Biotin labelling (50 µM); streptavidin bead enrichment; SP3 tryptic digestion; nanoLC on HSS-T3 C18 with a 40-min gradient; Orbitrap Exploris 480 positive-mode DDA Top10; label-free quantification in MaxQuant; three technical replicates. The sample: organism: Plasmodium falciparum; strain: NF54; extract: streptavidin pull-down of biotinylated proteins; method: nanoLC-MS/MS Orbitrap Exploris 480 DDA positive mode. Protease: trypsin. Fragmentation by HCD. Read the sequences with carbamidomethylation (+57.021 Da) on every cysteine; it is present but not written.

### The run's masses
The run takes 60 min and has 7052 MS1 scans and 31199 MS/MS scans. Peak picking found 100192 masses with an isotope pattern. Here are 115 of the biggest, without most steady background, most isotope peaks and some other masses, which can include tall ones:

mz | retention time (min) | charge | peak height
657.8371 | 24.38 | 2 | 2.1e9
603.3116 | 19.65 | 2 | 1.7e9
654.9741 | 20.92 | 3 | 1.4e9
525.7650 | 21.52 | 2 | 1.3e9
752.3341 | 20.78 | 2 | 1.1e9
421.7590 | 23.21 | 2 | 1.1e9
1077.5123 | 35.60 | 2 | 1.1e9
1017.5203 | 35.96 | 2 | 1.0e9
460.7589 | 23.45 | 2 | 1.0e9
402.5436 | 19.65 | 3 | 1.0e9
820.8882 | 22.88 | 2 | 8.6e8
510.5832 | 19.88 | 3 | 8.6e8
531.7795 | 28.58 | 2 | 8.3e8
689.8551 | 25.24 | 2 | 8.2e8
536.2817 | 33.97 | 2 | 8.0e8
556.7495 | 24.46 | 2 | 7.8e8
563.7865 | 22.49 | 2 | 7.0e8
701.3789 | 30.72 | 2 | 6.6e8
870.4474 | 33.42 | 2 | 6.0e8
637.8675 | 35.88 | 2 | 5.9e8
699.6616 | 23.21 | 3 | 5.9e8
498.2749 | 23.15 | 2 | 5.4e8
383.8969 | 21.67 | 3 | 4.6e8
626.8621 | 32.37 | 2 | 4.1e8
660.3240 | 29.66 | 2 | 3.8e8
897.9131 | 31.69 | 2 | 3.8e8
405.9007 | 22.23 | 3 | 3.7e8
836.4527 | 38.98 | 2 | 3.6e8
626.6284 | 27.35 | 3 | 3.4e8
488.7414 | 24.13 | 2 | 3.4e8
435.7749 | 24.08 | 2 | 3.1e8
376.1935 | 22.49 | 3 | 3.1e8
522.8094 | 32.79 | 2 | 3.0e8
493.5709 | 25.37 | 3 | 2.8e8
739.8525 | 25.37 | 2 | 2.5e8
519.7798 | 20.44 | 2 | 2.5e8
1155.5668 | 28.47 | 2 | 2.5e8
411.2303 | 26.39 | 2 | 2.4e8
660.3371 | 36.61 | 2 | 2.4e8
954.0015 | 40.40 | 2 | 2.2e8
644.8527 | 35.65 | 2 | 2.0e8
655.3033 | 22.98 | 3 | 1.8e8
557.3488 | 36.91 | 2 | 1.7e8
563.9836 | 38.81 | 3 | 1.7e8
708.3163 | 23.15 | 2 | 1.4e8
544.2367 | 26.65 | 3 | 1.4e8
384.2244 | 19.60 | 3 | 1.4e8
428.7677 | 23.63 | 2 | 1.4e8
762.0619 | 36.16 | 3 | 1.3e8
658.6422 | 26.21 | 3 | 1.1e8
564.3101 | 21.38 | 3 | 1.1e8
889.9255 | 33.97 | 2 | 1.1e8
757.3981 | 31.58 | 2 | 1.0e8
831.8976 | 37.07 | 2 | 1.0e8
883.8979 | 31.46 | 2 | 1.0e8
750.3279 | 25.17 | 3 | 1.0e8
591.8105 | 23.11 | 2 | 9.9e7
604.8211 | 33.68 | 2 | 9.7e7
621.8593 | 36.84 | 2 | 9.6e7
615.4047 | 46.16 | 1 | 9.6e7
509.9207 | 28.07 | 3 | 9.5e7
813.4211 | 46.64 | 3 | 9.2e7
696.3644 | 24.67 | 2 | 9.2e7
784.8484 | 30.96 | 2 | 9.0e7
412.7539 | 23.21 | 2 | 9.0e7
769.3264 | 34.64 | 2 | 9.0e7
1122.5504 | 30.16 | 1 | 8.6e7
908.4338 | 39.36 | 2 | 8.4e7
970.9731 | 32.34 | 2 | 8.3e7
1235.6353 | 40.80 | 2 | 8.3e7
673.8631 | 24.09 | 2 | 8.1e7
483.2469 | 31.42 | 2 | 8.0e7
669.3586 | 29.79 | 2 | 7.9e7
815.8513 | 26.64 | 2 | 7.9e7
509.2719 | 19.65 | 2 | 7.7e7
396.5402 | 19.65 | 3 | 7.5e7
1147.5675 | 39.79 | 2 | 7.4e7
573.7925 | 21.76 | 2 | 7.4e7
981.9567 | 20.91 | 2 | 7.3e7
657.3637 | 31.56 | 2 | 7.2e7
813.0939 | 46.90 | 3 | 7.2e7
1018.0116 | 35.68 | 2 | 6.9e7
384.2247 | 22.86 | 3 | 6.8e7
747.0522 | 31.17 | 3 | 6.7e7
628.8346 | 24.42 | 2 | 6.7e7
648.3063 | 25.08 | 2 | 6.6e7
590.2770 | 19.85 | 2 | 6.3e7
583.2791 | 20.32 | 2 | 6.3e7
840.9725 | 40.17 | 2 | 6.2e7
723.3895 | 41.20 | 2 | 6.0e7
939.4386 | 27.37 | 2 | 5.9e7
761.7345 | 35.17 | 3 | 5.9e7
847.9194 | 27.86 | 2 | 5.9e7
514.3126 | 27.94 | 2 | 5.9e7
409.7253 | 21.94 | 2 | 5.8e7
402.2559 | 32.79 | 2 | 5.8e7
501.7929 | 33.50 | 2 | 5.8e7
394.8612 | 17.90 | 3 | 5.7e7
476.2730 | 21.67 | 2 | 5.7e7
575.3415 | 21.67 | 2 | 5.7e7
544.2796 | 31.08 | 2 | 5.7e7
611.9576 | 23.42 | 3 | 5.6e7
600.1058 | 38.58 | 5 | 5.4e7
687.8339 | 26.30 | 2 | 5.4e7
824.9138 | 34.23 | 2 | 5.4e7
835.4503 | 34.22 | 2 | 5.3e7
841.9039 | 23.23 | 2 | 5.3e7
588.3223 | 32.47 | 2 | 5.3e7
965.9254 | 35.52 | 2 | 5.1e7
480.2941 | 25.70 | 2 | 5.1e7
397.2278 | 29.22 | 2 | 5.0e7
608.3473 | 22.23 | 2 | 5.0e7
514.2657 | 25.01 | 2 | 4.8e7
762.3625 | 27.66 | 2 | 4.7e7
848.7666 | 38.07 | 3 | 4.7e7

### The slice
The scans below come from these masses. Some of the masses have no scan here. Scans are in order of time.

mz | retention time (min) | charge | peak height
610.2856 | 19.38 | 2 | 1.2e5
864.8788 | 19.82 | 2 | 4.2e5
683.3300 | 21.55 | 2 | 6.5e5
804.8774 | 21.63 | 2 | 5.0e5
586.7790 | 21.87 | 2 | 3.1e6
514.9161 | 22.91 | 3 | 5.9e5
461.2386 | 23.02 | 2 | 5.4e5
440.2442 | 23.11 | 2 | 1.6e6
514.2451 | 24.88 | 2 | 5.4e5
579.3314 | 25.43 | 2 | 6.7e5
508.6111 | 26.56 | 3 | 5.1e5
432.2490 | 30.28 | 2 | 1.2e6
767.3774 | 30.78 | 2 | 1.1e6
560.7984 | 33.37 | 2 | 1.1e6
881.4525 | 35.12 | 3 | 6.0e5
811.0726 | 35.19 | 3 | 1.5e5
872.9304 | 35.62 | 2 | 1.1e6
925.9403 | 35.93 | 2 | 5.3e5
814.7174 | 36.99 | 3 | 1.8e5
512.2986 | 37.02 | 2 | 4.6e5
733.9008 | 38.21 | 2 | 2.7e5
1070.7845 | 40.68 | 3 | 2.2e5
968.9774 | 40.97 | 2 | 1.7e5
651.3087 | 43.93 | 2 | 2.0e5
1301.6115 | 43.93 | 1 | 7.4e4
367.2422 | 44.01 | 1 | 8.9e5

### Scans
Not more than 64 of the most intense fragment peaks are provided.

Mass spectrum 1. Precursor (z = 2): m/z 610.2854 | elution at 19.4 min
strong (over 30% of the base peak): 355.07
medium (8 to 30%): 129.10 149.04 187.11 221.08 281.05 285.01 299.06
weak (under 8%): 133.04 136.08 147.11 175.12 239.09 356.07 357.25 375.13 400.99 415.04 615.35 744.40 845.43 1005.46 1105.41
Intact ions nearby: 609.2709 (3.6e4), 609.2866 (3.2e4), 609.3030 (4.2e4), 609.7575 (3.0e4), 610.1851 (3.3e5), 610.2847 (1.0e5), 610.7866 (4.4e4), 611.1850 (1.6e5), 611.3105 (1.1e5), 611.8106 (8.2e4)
Assignments: 147.11 -> y(1) +K; 357.25 -> y(3) +PL; 615.35 -> y(6) +GSN; 744.40 -> y(7) +E; 845.43 -> y(8) +T; 1005.46 -> y(9) +C; 375.13 -> b(3) +DVC; 129.10 -> y(1)-H2O; 187.11 -> a(2); 133.04 -> imm C(cam)
Best match: DVCTEGSNPLK
Confidence in the match: 0.99

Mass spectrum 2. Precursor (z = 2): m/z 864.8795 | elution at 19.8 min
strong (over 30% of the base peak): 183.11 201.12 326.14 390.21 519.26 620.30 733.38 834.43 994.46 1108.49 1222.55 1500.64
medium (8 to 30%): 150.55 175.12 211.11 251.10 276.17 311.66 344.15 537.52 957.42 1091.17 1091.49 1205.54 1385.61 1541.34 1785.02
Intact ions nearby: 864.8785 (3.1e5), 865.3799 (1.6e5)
Assignments: 175.12 -> y(1) +R; 276.17 -> y(2) +T; 390.21 -> y(3) +N; 519.26 -> y(4) +E; 620.30 -> y(5) +T; 733.38 -> y(6) +I; 834.43 -> y(7) +T; 994.46 -> y(8) +C; 1108.49 -> y(9) +N; 1222.55 -> y(10) +N; 1385.61 -> y(11) +Y; 1500.64 -> y(12) +D; 344.15 -> b(3) +EVD; 1091.49 -> y(9)-NH3; 1205.54 -> y(10)-NH3; 211.11 -> b(2)-H2O; 326.14 -> b(3)-H2O; 201.12 -> a(2)
Best match: EVDYNNCTITENTR
Confidence in the match: 0.99

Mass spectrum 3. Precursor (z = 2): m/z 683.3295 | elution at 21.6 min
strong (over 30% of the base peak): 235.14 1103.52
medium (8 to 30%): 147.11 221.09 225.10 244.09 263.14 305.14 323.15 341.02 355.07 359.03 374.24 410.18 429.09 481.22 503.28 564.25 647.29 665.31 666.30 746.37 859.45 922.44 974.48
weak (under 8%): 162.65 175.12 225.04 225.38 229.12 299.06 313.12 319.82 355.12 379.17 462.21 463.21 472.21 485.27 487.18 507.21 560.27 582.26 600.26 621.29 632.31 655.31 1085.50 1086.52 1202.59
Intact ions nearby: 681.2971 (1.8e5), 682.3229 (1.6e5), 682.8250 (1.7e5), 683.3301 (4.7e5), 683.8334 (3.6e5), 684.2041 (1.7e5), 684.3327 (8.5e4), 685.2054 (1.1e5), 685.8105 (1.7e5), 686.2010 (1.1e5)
Assignments: 147.11 -> y(1) +K; 374.24 -> y(3) +NI; 503.28 -> y(4) +E; 632.31 -> y(5) +E; 746.37 -> y(6) +N; 859.45 -> y(7) +I; 974.48 -> y(8) +D; 1103.52 -> y(9) +E; 1202.59 -> y(10) +V; 263.14 -> b(2) +YV; 507.21 -> b(4) +ED; 485.27 -> y(4)-H2O; 1085.50 -> y(9)-H2O; 235.14 -> a(2); 229.12 -> int. VE; 244.09 -> int. NE; 487.18 -> int. NEEN
Best match: YVEDINEENIK
Confidence in the match: 0.99

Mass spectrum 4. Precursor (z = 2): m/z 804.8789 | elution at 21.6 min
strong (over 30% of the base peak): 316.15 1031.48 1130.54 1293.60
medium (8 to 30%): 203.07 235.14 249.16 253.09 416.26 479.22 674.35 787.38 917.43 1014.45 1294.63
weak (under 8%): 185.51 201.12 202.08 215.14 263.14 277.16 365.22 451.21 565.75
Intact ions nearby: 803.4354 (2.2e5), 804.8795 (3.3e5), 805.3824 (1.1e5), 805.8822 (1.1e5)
Assignments: 416.26 -> y(3) +IQR; 674.35 -> y(5) +EE; 917.43 -> y(7) +NE; 1031.48 -> y(8) +N; 1130.54 -> y(9) +V; 1293.60 -> y(10) +Y; 203.07 -> b(2) +SD; 316.15 -> b(3) +I; 479.22 -> b(4) +Y; 1014.45 -> y(8)-NH3; 451.21 -> a(4); 235.14 -> int. YV-CO; 249.16 -> int. IY-CO; 263.14 -> int. YV; 277.16 -> int. IY
Best match: SDIYVNNEEEIQR
Confidence in the match: 0.99

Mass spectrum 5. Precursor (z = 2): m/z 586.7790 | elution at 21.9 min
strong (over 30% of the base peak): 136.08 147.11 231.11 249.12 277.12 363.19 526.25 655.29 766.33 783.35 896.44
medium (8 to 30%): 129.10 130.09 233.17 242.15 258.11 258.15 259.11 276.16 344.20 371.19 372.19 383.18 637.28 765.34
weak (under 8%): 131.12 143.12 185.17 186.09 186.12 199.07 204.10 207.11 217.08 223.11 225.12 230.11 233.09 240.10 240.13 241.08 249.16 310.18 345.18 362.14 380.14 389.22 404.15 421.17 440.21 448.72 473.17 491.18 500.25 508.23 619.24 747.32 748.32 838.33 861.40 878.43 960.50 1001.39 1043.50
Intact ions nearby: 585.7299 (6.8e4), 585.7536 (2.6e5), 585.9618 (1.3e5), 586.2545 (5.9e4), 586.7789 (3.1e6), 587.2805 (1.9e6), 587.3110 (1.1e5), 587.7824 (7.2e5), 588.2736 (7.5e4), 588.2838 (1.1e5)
Assignments: 147.11 -> y(1) +K; 276.16 -> y(2) +E; 363.19 -> y(3) +S; 526.25 -> y(4) +Y; 655.29 -> y(5) +E; 783.35 -> y(6) +Q; 896.44 -> y(7) +I; 448.72 -> y(7)^2; 1043.50 -> y(8) +F; 277.12 -> b(2) +EF; 129.10 -> y(1)-H2O; 130.09 -> y(1)-NH3; 258.15 -> y(2)-H2O; 345.18 -> y(3)-H2O; 637.28 -> y(5)-H2O; 765.34 -> y(6)-H2O; 766.33 -> y(6)-NH3; 383.18 -> y(6)-H2O^2; 878.43 -> y(7)-H2O; 259.11 -> b(2)-H2O; 372.19 -> b(3)-H2O; 500.25 -> b(4)-H2O; 249.12 -> a(2); 199.07 -> int. SE-H2O; 217.08 -> int. SE; 230.11 -> int. QE-CO; 240.10 -> int. QE-H2O; 242.15 -> int. IQ; 258.11 -> int. QE; 362.14 -> int. EYS-H2O; 371.19 -> int. IQE; 380.14 -> int. EYS; 389.22 -> int. FIQ; 421.17 -> int. QEY; 136.08 -> imm Y
Best match: EFIQEYSEK
Confidence in the match: 0.99

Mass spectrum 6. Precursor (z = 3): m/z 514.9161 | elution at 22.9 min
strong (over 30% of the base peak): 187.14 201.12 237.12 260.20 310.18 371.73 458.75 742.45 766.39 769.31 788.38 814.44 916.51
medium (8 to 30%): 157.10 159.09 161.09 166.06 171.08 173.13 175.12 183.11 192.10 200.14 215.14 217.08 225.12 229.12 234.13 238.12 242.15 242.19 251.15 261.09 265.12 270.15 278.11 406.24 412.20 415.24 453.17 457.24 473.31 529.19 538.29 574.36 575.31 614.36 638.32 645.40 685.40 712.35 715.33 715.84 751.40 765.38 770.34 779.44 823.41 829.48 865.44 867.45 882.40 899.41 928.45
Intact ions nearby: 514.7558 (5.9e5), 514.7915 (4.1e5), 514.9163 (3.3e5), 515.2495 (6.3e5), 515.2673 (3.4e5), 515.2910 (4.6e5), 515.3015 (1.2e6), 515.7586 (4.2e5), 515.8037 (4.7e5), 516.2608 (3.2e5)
Assignments: 310.18 -> y(2) +YK; 457.24 -> y(3) +F; 928.45 -> y(7); 715.33 -> y(11)^2; 229.12 -> b(2) +LD; 201.12 -> a(2)
Best match: LDEEKNEDIFYK
Confidence in the match: 0.90

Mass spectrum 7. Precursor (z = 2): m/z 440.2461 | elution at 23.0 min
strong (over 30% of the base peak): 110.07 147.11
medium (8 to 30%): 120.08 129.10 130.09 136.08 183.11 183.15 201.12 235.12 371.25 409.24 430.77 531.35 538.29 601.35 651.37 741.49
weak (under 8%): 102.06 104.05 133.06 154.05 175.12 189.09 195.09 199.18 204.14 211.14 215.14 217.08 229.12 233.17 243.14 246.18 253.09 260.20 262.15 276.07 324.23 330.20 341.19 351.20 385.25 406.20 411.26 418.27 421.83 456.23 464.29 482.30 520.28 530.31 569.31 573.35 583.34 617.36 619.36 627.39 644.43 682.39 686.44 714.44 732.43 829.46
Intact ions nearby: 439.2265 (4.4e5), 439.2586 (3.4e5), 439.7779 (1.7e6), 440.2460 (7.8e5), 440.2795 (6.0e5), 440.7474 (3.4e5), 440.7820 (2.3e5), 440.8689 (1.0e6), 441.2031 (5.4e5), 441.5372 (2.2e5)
Assignments: 147.11 -> y(1) +K; 246.18 -> y(2) +V; 409.24 -> y(3) +Y; 538.29 -> y(4) +E; 651.37 -> y(5) +L; 229.12 -> b(2) +EV; 129.10 -> y(1)-H2O; 130.09 -> y(1)-NH3; 520.28 -> y(4)-H2O; 732.43 -> y(6)-H2O; 102.06 -> a(1); 201.12 -> a(2); 406.20 -> int. LEY; 136.08 -> imm Y
Best match: EVLEYVK
Confidence in the match: 0.98
Probable co-eluting peptide: HPIISALK [z=2] - 235.12 -> b(2); 260.20 -> y(2); 418.27 -> y(4); 531.35 -> y(5); 619.36 -> b(6); 644.43 -> y(6); 741.49 -> y(7)

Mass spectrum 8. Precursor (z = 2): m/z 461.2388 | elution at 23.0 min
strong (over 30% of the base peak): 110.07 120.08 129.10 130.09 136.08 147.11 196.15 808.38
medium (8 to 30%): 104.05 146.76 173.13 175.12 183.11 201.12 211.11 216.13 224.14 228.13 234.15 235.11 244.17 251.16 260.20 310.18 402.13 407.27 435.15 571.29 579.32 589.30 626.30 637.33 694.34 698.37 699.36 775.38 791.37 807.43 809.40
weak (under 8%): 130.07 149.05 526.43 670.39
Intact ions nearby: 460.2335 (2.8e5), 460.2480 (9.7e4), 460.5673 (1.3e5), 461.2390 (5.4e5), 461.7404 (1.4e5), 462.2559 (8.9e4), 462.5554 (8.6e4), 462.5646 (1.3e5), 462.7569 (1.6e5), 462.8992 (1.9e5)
Assignments: 147.11 -> y(1) +K; 260.20 -> y(2) +I; 407.27 -> y(3) +F; 579.32 -> y(5) +GD; 694.34 -> y(6) +D; 808.38 -> y(7) +N; 228.13 -> b(2) +IN; 129.10 -> y(1)-H2O; 130.09 -> y(1)-NH3; 211.11 -> b(2)-NH3; 402.13 -> int. NDGD; 435.15 -> int. DGDF; 120.08 -> imm F
Best match: INDGDFIK
Confidence in the match: 0.99

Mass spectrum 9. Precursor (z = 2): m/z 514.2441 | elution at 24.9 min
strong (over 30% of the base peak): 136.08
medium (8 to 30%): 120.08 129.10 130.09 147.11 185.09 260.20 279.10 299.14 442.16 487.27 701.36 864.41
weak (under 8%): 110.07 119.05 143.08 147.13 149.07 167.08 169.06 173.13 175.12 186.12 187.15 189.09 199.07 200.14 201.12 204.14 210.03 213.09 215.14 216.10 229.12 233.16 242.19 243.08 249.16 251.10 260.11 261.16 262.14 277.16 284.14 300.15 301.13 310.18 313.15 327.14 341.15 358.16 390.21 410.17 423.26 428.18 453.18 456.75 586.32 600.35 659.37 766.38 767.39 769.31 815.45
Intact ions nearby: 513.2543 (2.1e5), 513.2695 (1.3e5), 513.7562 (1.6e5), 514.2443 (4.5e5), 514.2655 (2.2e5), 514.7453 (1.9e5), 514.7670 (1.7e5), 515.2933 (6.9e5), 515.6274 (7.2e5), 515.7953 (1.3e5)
Assignments: 147.11 -> y(1) +K; 260.20 -> y(2) +L; 423.26 -> y(3) +Y; 586.32 -> y(4) +Y; 701.36 -> y(5) +D; 864.41 -> y(6) +Y; 327.14 -> b(2) +YY; 442.16 -> b(3) +D; 129.10 -> y(1)-H2O; 130.09 -> y(1)-NH3; 242.19 -> y(2)-H2O; 299.14 -> a(2); 249.16 -> int. YL-CO; 251.10 -> int. YD-CO; 277.16 -> int. YL; 279.10 -> int. YD; 136.08 -> imm Y
Best match: YYDYYLK
Confidence in the match: 0.99
Probable co-eluting peptide: DPSQIPWGK [z=2] - 204.14 -> y(2); 213.09 -> b(2); 390.21 -> y(3); 428.18 -> b(4); 487.27 -> y(4); 600.35 -> y(5); 815.45 -> y(7)

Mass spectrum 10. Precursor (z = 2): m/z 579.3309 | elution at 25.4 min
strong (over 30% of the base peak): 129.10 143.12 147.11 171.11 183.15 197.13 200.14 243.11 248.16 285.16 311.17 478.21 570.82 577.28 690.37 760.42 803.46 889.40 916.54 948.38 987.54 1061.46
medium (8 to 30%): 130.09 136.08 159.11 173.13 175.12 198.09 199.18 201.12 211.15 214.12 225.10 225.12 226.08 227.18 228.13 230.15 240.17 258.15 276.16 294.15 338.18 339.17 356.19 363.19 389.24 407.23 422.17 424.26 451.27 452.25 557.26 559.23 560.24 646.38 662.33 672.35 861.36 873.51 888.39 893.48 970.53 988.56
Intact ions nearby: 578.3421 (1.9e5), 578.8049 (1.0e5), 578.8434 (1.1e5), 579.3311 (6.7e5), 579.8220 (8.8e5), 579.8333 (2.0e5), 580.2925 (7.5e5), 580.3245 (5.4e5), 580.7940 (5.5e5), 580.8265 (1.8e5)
Assignments: 147.11 -> y(1) +K; 276.16 -> y(2) +E; 389.24 -> y(3) +I; 646.38 -> y(6) +GSI; 760.42 -> y(7) +N; 873.51 -> y(8) +L; 987.54 -> y(9) +N; 171.11 -> b(2) +AV; 285.16 -> b(3) +N; 129.10 -> y(1)-H2O; 130.09 -> y(1)-NH3; 258.15 -> y(2)-H2O; 970.53 -> y(9)-NH3; 143.12 -> a(2); 570.82 -> precursor-NH3^2
Best match: AVNLNGSIIEK
Confidence in the match: 0.99

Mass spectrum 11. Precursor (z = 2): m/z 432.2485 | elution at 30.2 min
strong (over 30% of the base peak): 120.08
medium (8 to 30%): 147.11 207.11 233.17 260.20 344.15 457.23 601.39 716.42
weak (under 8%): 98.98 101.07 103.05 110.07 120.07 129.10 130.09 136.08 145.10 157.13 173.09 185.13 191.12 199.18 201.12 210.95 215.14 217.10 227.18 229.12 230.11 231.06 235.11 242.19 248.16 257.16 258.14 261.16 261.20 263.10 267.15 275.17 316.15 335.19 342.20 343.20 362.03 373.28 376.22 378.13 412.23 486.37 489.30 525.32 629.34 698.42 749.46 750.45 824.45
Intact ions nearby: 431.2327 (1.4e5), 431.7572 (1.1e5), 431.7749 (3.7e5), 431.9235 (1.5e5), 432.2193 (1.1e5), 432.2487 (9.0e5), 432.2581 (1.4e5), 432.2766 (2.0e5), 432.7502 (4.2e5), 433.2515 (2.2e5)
Assignments: 147.11 -> y(1) +K; 260.20 -> y(2) +I; 373.28 -> y(3) +L; 486.37 -> y(4) +L; 601.39 -> y(5) +D; 716.42 -> y(6) +D; 263.10 -> b(2) +FD; 378.13 -> b(3) +D; 129.10 -> y(1)-H2O; 130.09 -> y(1)-NH3; 242.19 -> y(2)-H2O; 235.11 -> a(2); 199.18 -> int. LL-CO; 201.12 -> int. DL-CO; 227.18 -> int. LL; 229.12 -> int. DL; 342.20 -> int. DLL; 344.15 -> int. DDL; 457.23 -> int. DDLL; 120.08 -> imm F
Best match: FDDLLIK
Confidence in the match: 0.98

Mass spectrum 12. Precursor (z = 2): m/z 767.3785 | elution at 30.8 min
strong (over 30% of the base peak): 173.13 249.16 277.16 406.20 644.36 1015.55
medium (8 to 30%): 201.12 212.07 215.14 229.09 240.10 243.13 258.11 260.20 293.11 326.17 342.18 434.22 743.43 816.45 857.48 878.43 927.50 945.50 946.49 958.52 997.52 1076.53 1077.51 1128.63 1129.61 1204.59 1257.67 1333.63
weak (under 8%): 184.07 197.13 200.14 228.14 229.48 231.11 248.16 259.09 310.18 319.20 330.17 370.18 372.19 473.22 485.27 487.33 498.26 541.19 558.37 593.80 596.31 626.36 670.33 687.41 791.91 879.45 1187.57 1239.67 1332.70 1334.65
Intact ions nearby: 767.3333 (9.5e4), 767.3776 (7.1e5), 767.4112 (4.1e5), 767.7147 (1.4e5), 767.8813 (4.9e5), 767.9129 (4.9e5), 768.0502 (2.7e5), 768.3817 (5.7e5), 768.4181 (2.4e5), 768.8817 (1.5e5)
Assignments: 260.20 -> y(2) +IK; 487.33 -> y(4) +NL; 558.37 -> y(5) +A; 687.41 -> y(6) +E; 816.45 -> y(7) +E; 945.50 -> y(8) +E; 1076.53 -> y(9) +M; 1204.59 -> y(10) +Q; 1333.63 -> y(11) +E; 201.12 -> b(2) +SI; 330.17 -> b(3) +E; 1187.57 -> y(10)-NH3; 593.80 -> y(10)-H2O^2; 173.13 -> a(2)
Best match: SIEQMEEEANLIK
Confidence in the match: 0.99
Probable co-eluting peptide: LYELGTNVPLDATK [z=2] - 277.16 -> b(2); 319.20 -> y(3); 406.20 -> b(3); 434.22 -> y(4); 644.36 -> y(6); 743.43 -> y(7); 857.48 -> y(8); 1015.55 -> y(10); 1128.63 -> y(11); 1257.67 -> y(12)

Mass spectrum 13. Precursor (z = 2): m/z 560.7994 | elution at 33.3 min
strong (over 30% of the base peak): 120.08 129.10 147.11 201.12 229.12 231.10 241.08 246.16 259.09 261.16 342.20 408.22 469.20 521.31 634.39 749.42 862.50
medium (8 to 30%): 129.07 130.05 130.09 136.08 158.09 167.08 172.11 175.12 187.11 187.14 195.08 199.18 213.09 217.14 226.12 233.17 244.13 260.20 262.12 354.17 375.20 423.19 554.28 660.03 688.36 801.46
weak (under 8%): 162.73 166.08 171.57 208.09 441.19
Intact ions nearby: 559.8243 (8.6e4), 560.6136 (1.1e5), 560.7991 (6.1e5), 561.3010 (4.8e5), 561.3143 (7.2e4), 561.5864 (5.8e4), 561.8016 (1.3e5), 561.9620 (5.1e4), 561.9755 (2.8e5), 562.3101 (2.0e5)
Assignments: 147.11 -> y(1) +K; 261.16 -> y(2) +N; 408.22 -> y(3) +F; 521.31 -> y(4) +L; 634.39 -> y(5) +I; 749.42 -> y(6) +D; 862.50 -> y(7) +L; 259.09 -> b(2) +EE; 129.10 -> y(1)-H2O; 130.09 -> y(1)-NH3; 244.13 -> y(2)-NH3; 241.08 -> b(2)-H2O; 354.17 -> b(3)-H2O; 469.20 -> b(4)-H2O; 231.10 -> a(2); 201.12 -> int. LD-CO; 229.12 -> int. LD; 262.12 -> int. FN; 342.20 -> int. LDI; 120.08 -> imm F
Best match: EELDILFNK
Confidence in the match: 0.99

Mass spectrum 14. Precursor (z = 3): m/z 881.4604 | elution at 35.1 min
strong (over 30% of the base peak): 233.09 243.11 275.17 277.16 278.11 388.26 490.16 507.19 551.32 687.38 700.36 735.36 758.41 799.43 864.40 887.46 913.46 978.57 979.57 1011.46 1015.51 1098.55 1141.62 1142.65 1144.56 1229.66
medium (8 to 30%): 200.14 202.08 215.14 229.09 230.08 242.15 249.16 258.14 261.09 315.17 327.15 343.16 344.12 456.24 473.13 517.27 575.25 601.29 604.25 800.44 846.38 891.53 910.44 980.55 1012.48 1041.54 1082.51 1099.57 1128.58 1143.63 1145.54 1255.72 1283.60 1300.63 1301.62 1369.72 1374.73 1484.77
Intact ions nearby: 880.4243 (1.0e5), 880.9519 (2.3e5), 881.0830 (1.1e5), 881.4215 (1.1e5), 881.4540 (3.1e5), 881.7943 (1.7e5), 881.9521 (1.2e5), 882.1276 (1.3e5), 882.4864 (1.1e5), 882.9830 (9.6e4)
Assignments: no ion series assigned
Best match: no confident match
Part of the spectrum fits: YNNDIYSNLLYLQK [z=2] - 275.17 -> y(2); 278.11 -> b(2); 388.26 -> y(3); 507.19 -> b(4); 891.53 -> y(7); 978.57 -> y(8); 1141.62 -> y(9)

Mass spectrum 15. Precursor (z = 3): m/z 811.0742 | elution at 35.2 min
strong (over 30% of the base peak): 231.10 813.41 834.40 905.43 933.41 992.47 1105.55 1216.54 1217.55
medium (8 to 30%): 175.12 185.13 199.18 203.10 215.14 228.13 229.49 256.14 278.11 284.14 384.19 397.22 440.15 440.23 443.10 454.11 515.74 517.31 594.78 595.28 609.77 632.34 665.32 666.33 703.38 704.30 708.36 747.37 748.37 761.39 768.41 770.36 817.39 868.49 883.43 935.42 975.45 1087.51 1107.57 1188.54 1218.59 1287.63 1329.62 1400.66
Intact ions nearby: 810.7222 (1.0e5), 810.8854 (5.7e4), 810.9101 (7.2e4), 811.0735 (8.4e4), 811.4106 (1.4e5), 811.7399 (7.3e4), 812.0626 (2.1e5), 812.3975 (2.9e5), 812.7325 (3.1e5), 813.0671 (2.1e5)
Assignments: no ion series assigned
Best match: no reliable match

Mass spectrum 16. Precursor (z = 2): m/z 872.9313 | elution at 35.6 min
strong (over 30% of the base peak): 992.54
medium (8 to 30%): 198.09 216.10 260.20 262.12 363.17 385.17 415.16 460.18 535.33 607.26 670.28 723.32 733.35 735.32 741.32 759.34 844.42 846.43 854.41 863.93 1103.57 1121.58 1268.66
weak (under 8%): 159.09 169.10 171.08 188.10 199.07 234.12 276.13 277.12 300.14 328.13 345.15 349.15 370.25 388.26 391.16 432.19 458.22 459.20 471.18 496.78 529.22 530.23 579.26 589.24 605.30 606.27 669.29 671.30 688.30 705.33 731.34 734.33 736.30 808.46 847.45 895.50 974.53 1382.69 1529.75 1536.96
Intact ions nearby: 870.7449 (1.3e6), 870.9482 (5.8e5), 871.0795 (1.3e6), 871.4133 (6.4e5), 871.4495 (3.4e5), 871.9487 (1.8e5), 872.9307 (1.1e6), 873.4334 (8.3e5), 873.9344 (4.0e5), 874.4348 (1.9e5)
Assignments: 260.20 -> y(2) +IK; 388.26 -> y(3) +Q; 535.33 -> y(4) +F; 808.46 -> y(7) +SSV; 895.50 -> y(8) +S; 992.54 -> y(9) +P; 496.78 -> y(9)^2; 1121.58 -> y(10) +E; 1268.66 -> y(11) +F; 1382.69 -> y(12) +N; 1529.75 -> y(13) +F; 216.10 -> b(2) +QS; 363.17 -> b(3) +F; 370.25 -> y(3)-H2O; 974.53 -> y(9)-H2O; 1103.57 -> y(10)-H2O; 198.09 -> b(2)-H2O; 199.07 -> b(2)-NH3; 345.15 -> b(3)-H2O; 459.20 -> b(4)-H2O; 460.18 -> b(4)-NH3; 606.27 -> b(5)-H2O; 607.26 -> b(5)-NH3; 735.32 -> b(6)-H2O; 188.10 -> a(2); 863.93 -> precursor-H2O^2; 234.12 -> int. FN-CO; 262.12 -> int. FN; 276.13 -> int. FQ; 277.12 -> int. FE; 349.15 -> int. SFN; 391.16 -> int. NFE; 605.30 -> int. PSSSVF
Best match: QSFNFEPSSSVFQIK
Confidence in the match: 0.99

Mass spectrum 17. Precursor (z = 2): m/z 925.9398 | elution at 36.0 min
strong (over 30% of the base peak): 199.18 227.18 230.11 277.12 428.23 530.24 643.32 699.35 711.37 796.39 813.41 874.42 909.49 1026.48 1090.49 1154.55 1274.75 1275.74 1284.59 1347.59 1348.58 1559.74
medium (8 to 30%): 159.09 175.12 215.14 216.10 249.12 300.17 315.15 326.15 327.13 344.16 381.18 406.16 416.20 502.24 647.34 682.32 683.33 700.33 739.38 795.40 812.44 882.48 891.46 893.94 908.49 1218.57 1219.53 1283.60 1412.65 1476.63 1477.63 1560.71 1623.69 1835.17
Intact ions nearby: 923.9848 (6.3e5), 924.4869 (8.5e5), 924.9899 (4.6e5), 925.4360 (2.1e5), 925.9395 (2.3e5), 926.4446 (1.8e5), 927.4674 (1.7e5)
Assignments: 175.12 -> y(1) +R; 874.42 -> y(6); 1090.49 -> y(8) +SE; 1218.57 -> y(9) +Q; 1347.59 -> y(10) +E; 1476.63 -> y(11) +E; 1623.69 -> y(12) +F; 227.18 -> b(2) +IL; 1154.55 -> y(9)-CH4SO; 1283.60 -> y(10)-CH4SO; 199.18 -> a(2); 406.16 -> int. FEE; 1348.58 -> y(10) M+1; 1477.63 -> y(11) M+1
Best match: ILFEEQSEYFEM[Oxidation]LR via the M+1 peak
Confidence in the match: 0.98

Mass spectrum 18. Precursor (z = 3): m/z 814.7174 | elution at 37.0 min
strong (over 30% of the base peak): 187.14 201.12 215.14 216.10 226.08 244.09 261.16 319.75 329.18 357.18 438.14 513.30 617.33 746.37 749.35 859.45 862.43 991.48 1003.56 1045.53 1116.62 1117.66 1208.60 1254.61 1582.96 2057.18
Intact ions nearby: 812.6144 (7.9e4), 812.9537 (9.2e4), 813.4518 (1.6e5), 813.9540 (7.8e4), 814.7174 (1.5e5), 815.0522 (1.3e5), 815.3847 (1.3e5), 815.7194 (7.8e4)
Assignments: 261.16 -> y(2) +NK; 617.33 -> y(5) +NEL; 746.37 -> y(6) +E; 859.45 -> y(7) +L; 1045.53 -> y(9) +DA; 1208.60 -> y(10) +Y; 749.35 -> b(6); 862.43 -> b(7) +L; 991.48 -> b(8) +E; 357.18 -> int. LEN
Best match: KNEYDVLENEYDALENELNK
Confidence in the match: 0.90

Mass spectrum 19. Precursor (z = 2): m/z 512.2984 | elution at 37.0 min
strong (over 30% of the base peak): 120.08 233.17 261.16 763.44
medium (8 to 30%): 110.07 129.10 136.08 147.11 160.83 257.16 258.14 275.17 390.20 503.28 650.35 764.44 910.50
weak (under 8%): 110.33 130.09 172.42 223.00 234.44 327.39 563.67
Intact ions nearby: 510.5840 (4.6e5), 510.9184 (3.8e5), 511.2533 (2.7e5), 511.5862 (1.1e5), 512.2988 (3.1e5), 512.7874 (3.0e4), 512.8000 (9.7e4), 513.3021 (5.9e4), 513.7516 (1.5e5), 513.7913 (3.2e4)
Assignments: 147.11 -> y(1) +K; 275.17 -> y(2) +Q; 390.20 -> y(3) +D; 503.28 -> y(4) +L; 650.35 -> y(5) +F; 763.44 -> y(6) +L; 910.50 -> y(7) +F; 261.16 -> b(2) +IF; 129.10 -> y(1)-H2O; 130.09 -> y(1)-NH3; 257.16 -> y(2)-H2O; 258.14 -> y(2)-NH3; 233.17 -> a(2); 120.08 -> imm F
Best match: IFLFLDQK
Confidence in the match: 0.99

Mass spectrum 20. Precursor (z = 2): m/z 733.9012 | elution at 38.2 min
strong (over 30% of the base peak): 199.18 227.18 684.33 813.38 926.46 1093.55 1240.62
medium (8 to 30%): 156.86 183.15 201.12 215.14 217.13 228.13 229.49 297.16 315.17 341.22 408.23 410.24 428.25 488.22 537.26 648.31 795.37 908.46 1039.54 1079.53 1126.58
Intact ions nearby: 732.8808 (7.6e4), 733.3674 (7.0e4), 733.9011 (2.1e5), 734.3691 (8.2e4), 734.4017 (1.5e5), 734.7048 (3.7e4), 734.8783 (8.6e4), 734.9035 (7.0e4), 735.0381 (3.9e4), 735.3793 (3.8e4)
Assignments: 408.23 -> y(3) +NFK; 537.26 -> y(4) +E; 684.33 -> y(5) +F; 813.38 -> y(6) +E; 926.46 -> y(7) +I; 1039.54 -> y(8) +I; 1126.58 -> y(9) +S; 1240.62 -> y(10) +N; 227.18 -> b(2) +IL; 341.22 -> b(3) +N; 428.25 -> b(4) +S; 795.37 -> y(6)-H2O; 908.46 -> y(7)-H2O; 410.24 -> b(4)-H2O; 199.18 -> a(2); 201.12 -> int. SI; 228.13 -> int. LN; 297.16 -> int. LNS-H2O; 315.17 -> int. LNS
Best match: ILNSIIEFENFK
Confidence in the match: 0.99

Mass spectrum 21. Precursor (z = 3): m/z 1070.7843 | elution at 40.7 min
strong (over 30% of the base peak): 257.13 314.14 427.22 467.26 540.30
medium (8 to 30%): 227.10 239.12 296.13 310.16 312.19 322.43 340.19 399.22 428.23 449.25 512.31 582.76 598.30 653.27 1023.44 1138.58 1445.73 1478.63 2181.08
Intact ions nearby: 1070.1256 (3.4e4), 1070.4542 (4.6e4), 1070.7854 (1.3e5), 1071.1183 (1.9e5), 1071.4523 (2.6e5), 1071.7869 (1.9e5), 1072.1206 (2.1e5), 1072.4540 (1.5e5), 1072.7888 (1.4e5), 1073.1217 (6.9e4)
Assignments: no ion series assigned
Best match: none found

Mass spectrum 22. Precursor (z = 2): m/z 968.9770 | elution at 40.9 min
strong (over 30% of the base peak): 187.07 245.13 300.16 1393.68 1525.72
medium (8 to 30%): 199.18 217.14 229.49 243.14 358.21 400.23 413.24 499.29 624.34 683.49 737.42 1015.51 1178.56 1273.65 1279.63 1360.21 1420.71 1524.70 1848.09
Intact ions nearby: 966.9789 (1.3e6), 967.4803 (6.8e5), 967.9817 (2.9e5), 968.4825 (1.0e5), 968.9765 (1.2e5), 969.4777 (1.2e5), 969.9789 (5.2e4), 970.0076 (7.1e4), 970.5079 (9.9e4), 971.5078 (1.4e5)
Assignments: 624.34 -> y(5); 737.42 -> y(6) +L; 1015.51 -> y(8) +DY; 1178.56 -> y(9) +Y; 1279.63 -> y(10) +T; 1393.68 -> y(11) +N; 1524.70 -> y(12) +M; 187.07 -> b(2) +GE; 300.16 -> b(3) +I; 413.24 -> b(4) +L; 217.14 -> int. LM-CO; 243.14 -> int. EI; 245.13 -> int. LM; 358.21 -> int. ILM
Best match: GEILMNTYDYLYNSLK
Confidence in the match: 0.99

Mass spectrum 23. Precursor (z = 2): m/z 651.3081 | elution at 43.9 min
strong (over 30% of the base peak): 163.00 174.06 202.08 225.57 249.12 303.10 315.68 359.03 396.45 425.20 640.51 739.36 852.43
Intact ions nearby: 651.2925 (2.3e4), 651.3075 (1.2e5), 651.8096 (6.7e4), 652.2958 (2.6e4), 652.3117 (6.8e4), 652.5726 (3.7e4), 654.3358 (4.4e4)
Assignments: 425.20 -> y(3) +YDK; 739.36 -> y(6) +SNI; 174.06 -> b(1) +[Acetyl]-M; 303.10 -> b(2) +E; 202.08 -> int. SN
Best match: [Acetyl]-MEFLSNIYDK
Confidence in the match: 0.99

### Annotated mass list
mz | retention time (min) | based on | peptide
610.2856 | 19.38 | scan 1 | DVCTEGSNPLK
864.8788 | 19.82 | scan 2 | EVDYNNCTITENTR
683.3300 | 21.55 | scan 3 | YVEDINEENIK
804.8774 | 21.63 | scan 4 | SDIYVNNEEEIQR
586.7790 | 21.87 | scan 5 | EFIQEYSEK
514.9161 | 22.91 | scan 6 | LDEEKNEDIFYK
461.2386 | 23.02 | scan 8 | INDGDFIK
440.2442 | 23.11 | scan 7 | EVLEYVK
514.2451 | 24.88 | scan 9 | YYDYYLK
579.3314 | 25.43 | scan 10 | AVNLNGSIIEK
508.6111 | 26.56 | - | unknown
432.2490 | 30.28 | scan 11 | FDDLLIK
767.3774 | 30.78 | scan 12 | SIEQMEEEANLIK
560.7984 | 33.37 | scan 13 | EELDILFNK
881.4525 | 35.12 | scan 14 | unknown
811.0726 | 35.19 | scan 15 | unknown
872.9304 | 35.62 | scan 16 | QSFNFEPSSSVFQIK
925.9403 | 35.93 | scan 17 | ILFEEQSEYFEM[Oxidation]LR via the M+1 peak
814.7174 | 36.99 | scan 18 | KNEYDVLENEYDALENELNK
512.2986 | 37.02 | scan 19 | IFLFLDQK
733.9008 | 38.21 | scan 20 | ILNSIIEFENFK
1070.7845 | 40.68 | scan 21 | unknown
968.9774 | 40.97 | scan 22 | GEILMNTYDYLYNSLK
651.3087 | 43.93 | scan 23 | [Acetyl]-MEFLSNIYDK
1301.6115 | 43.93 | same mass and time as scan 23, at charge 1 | [Acetyl]-MEFLSNIYDK
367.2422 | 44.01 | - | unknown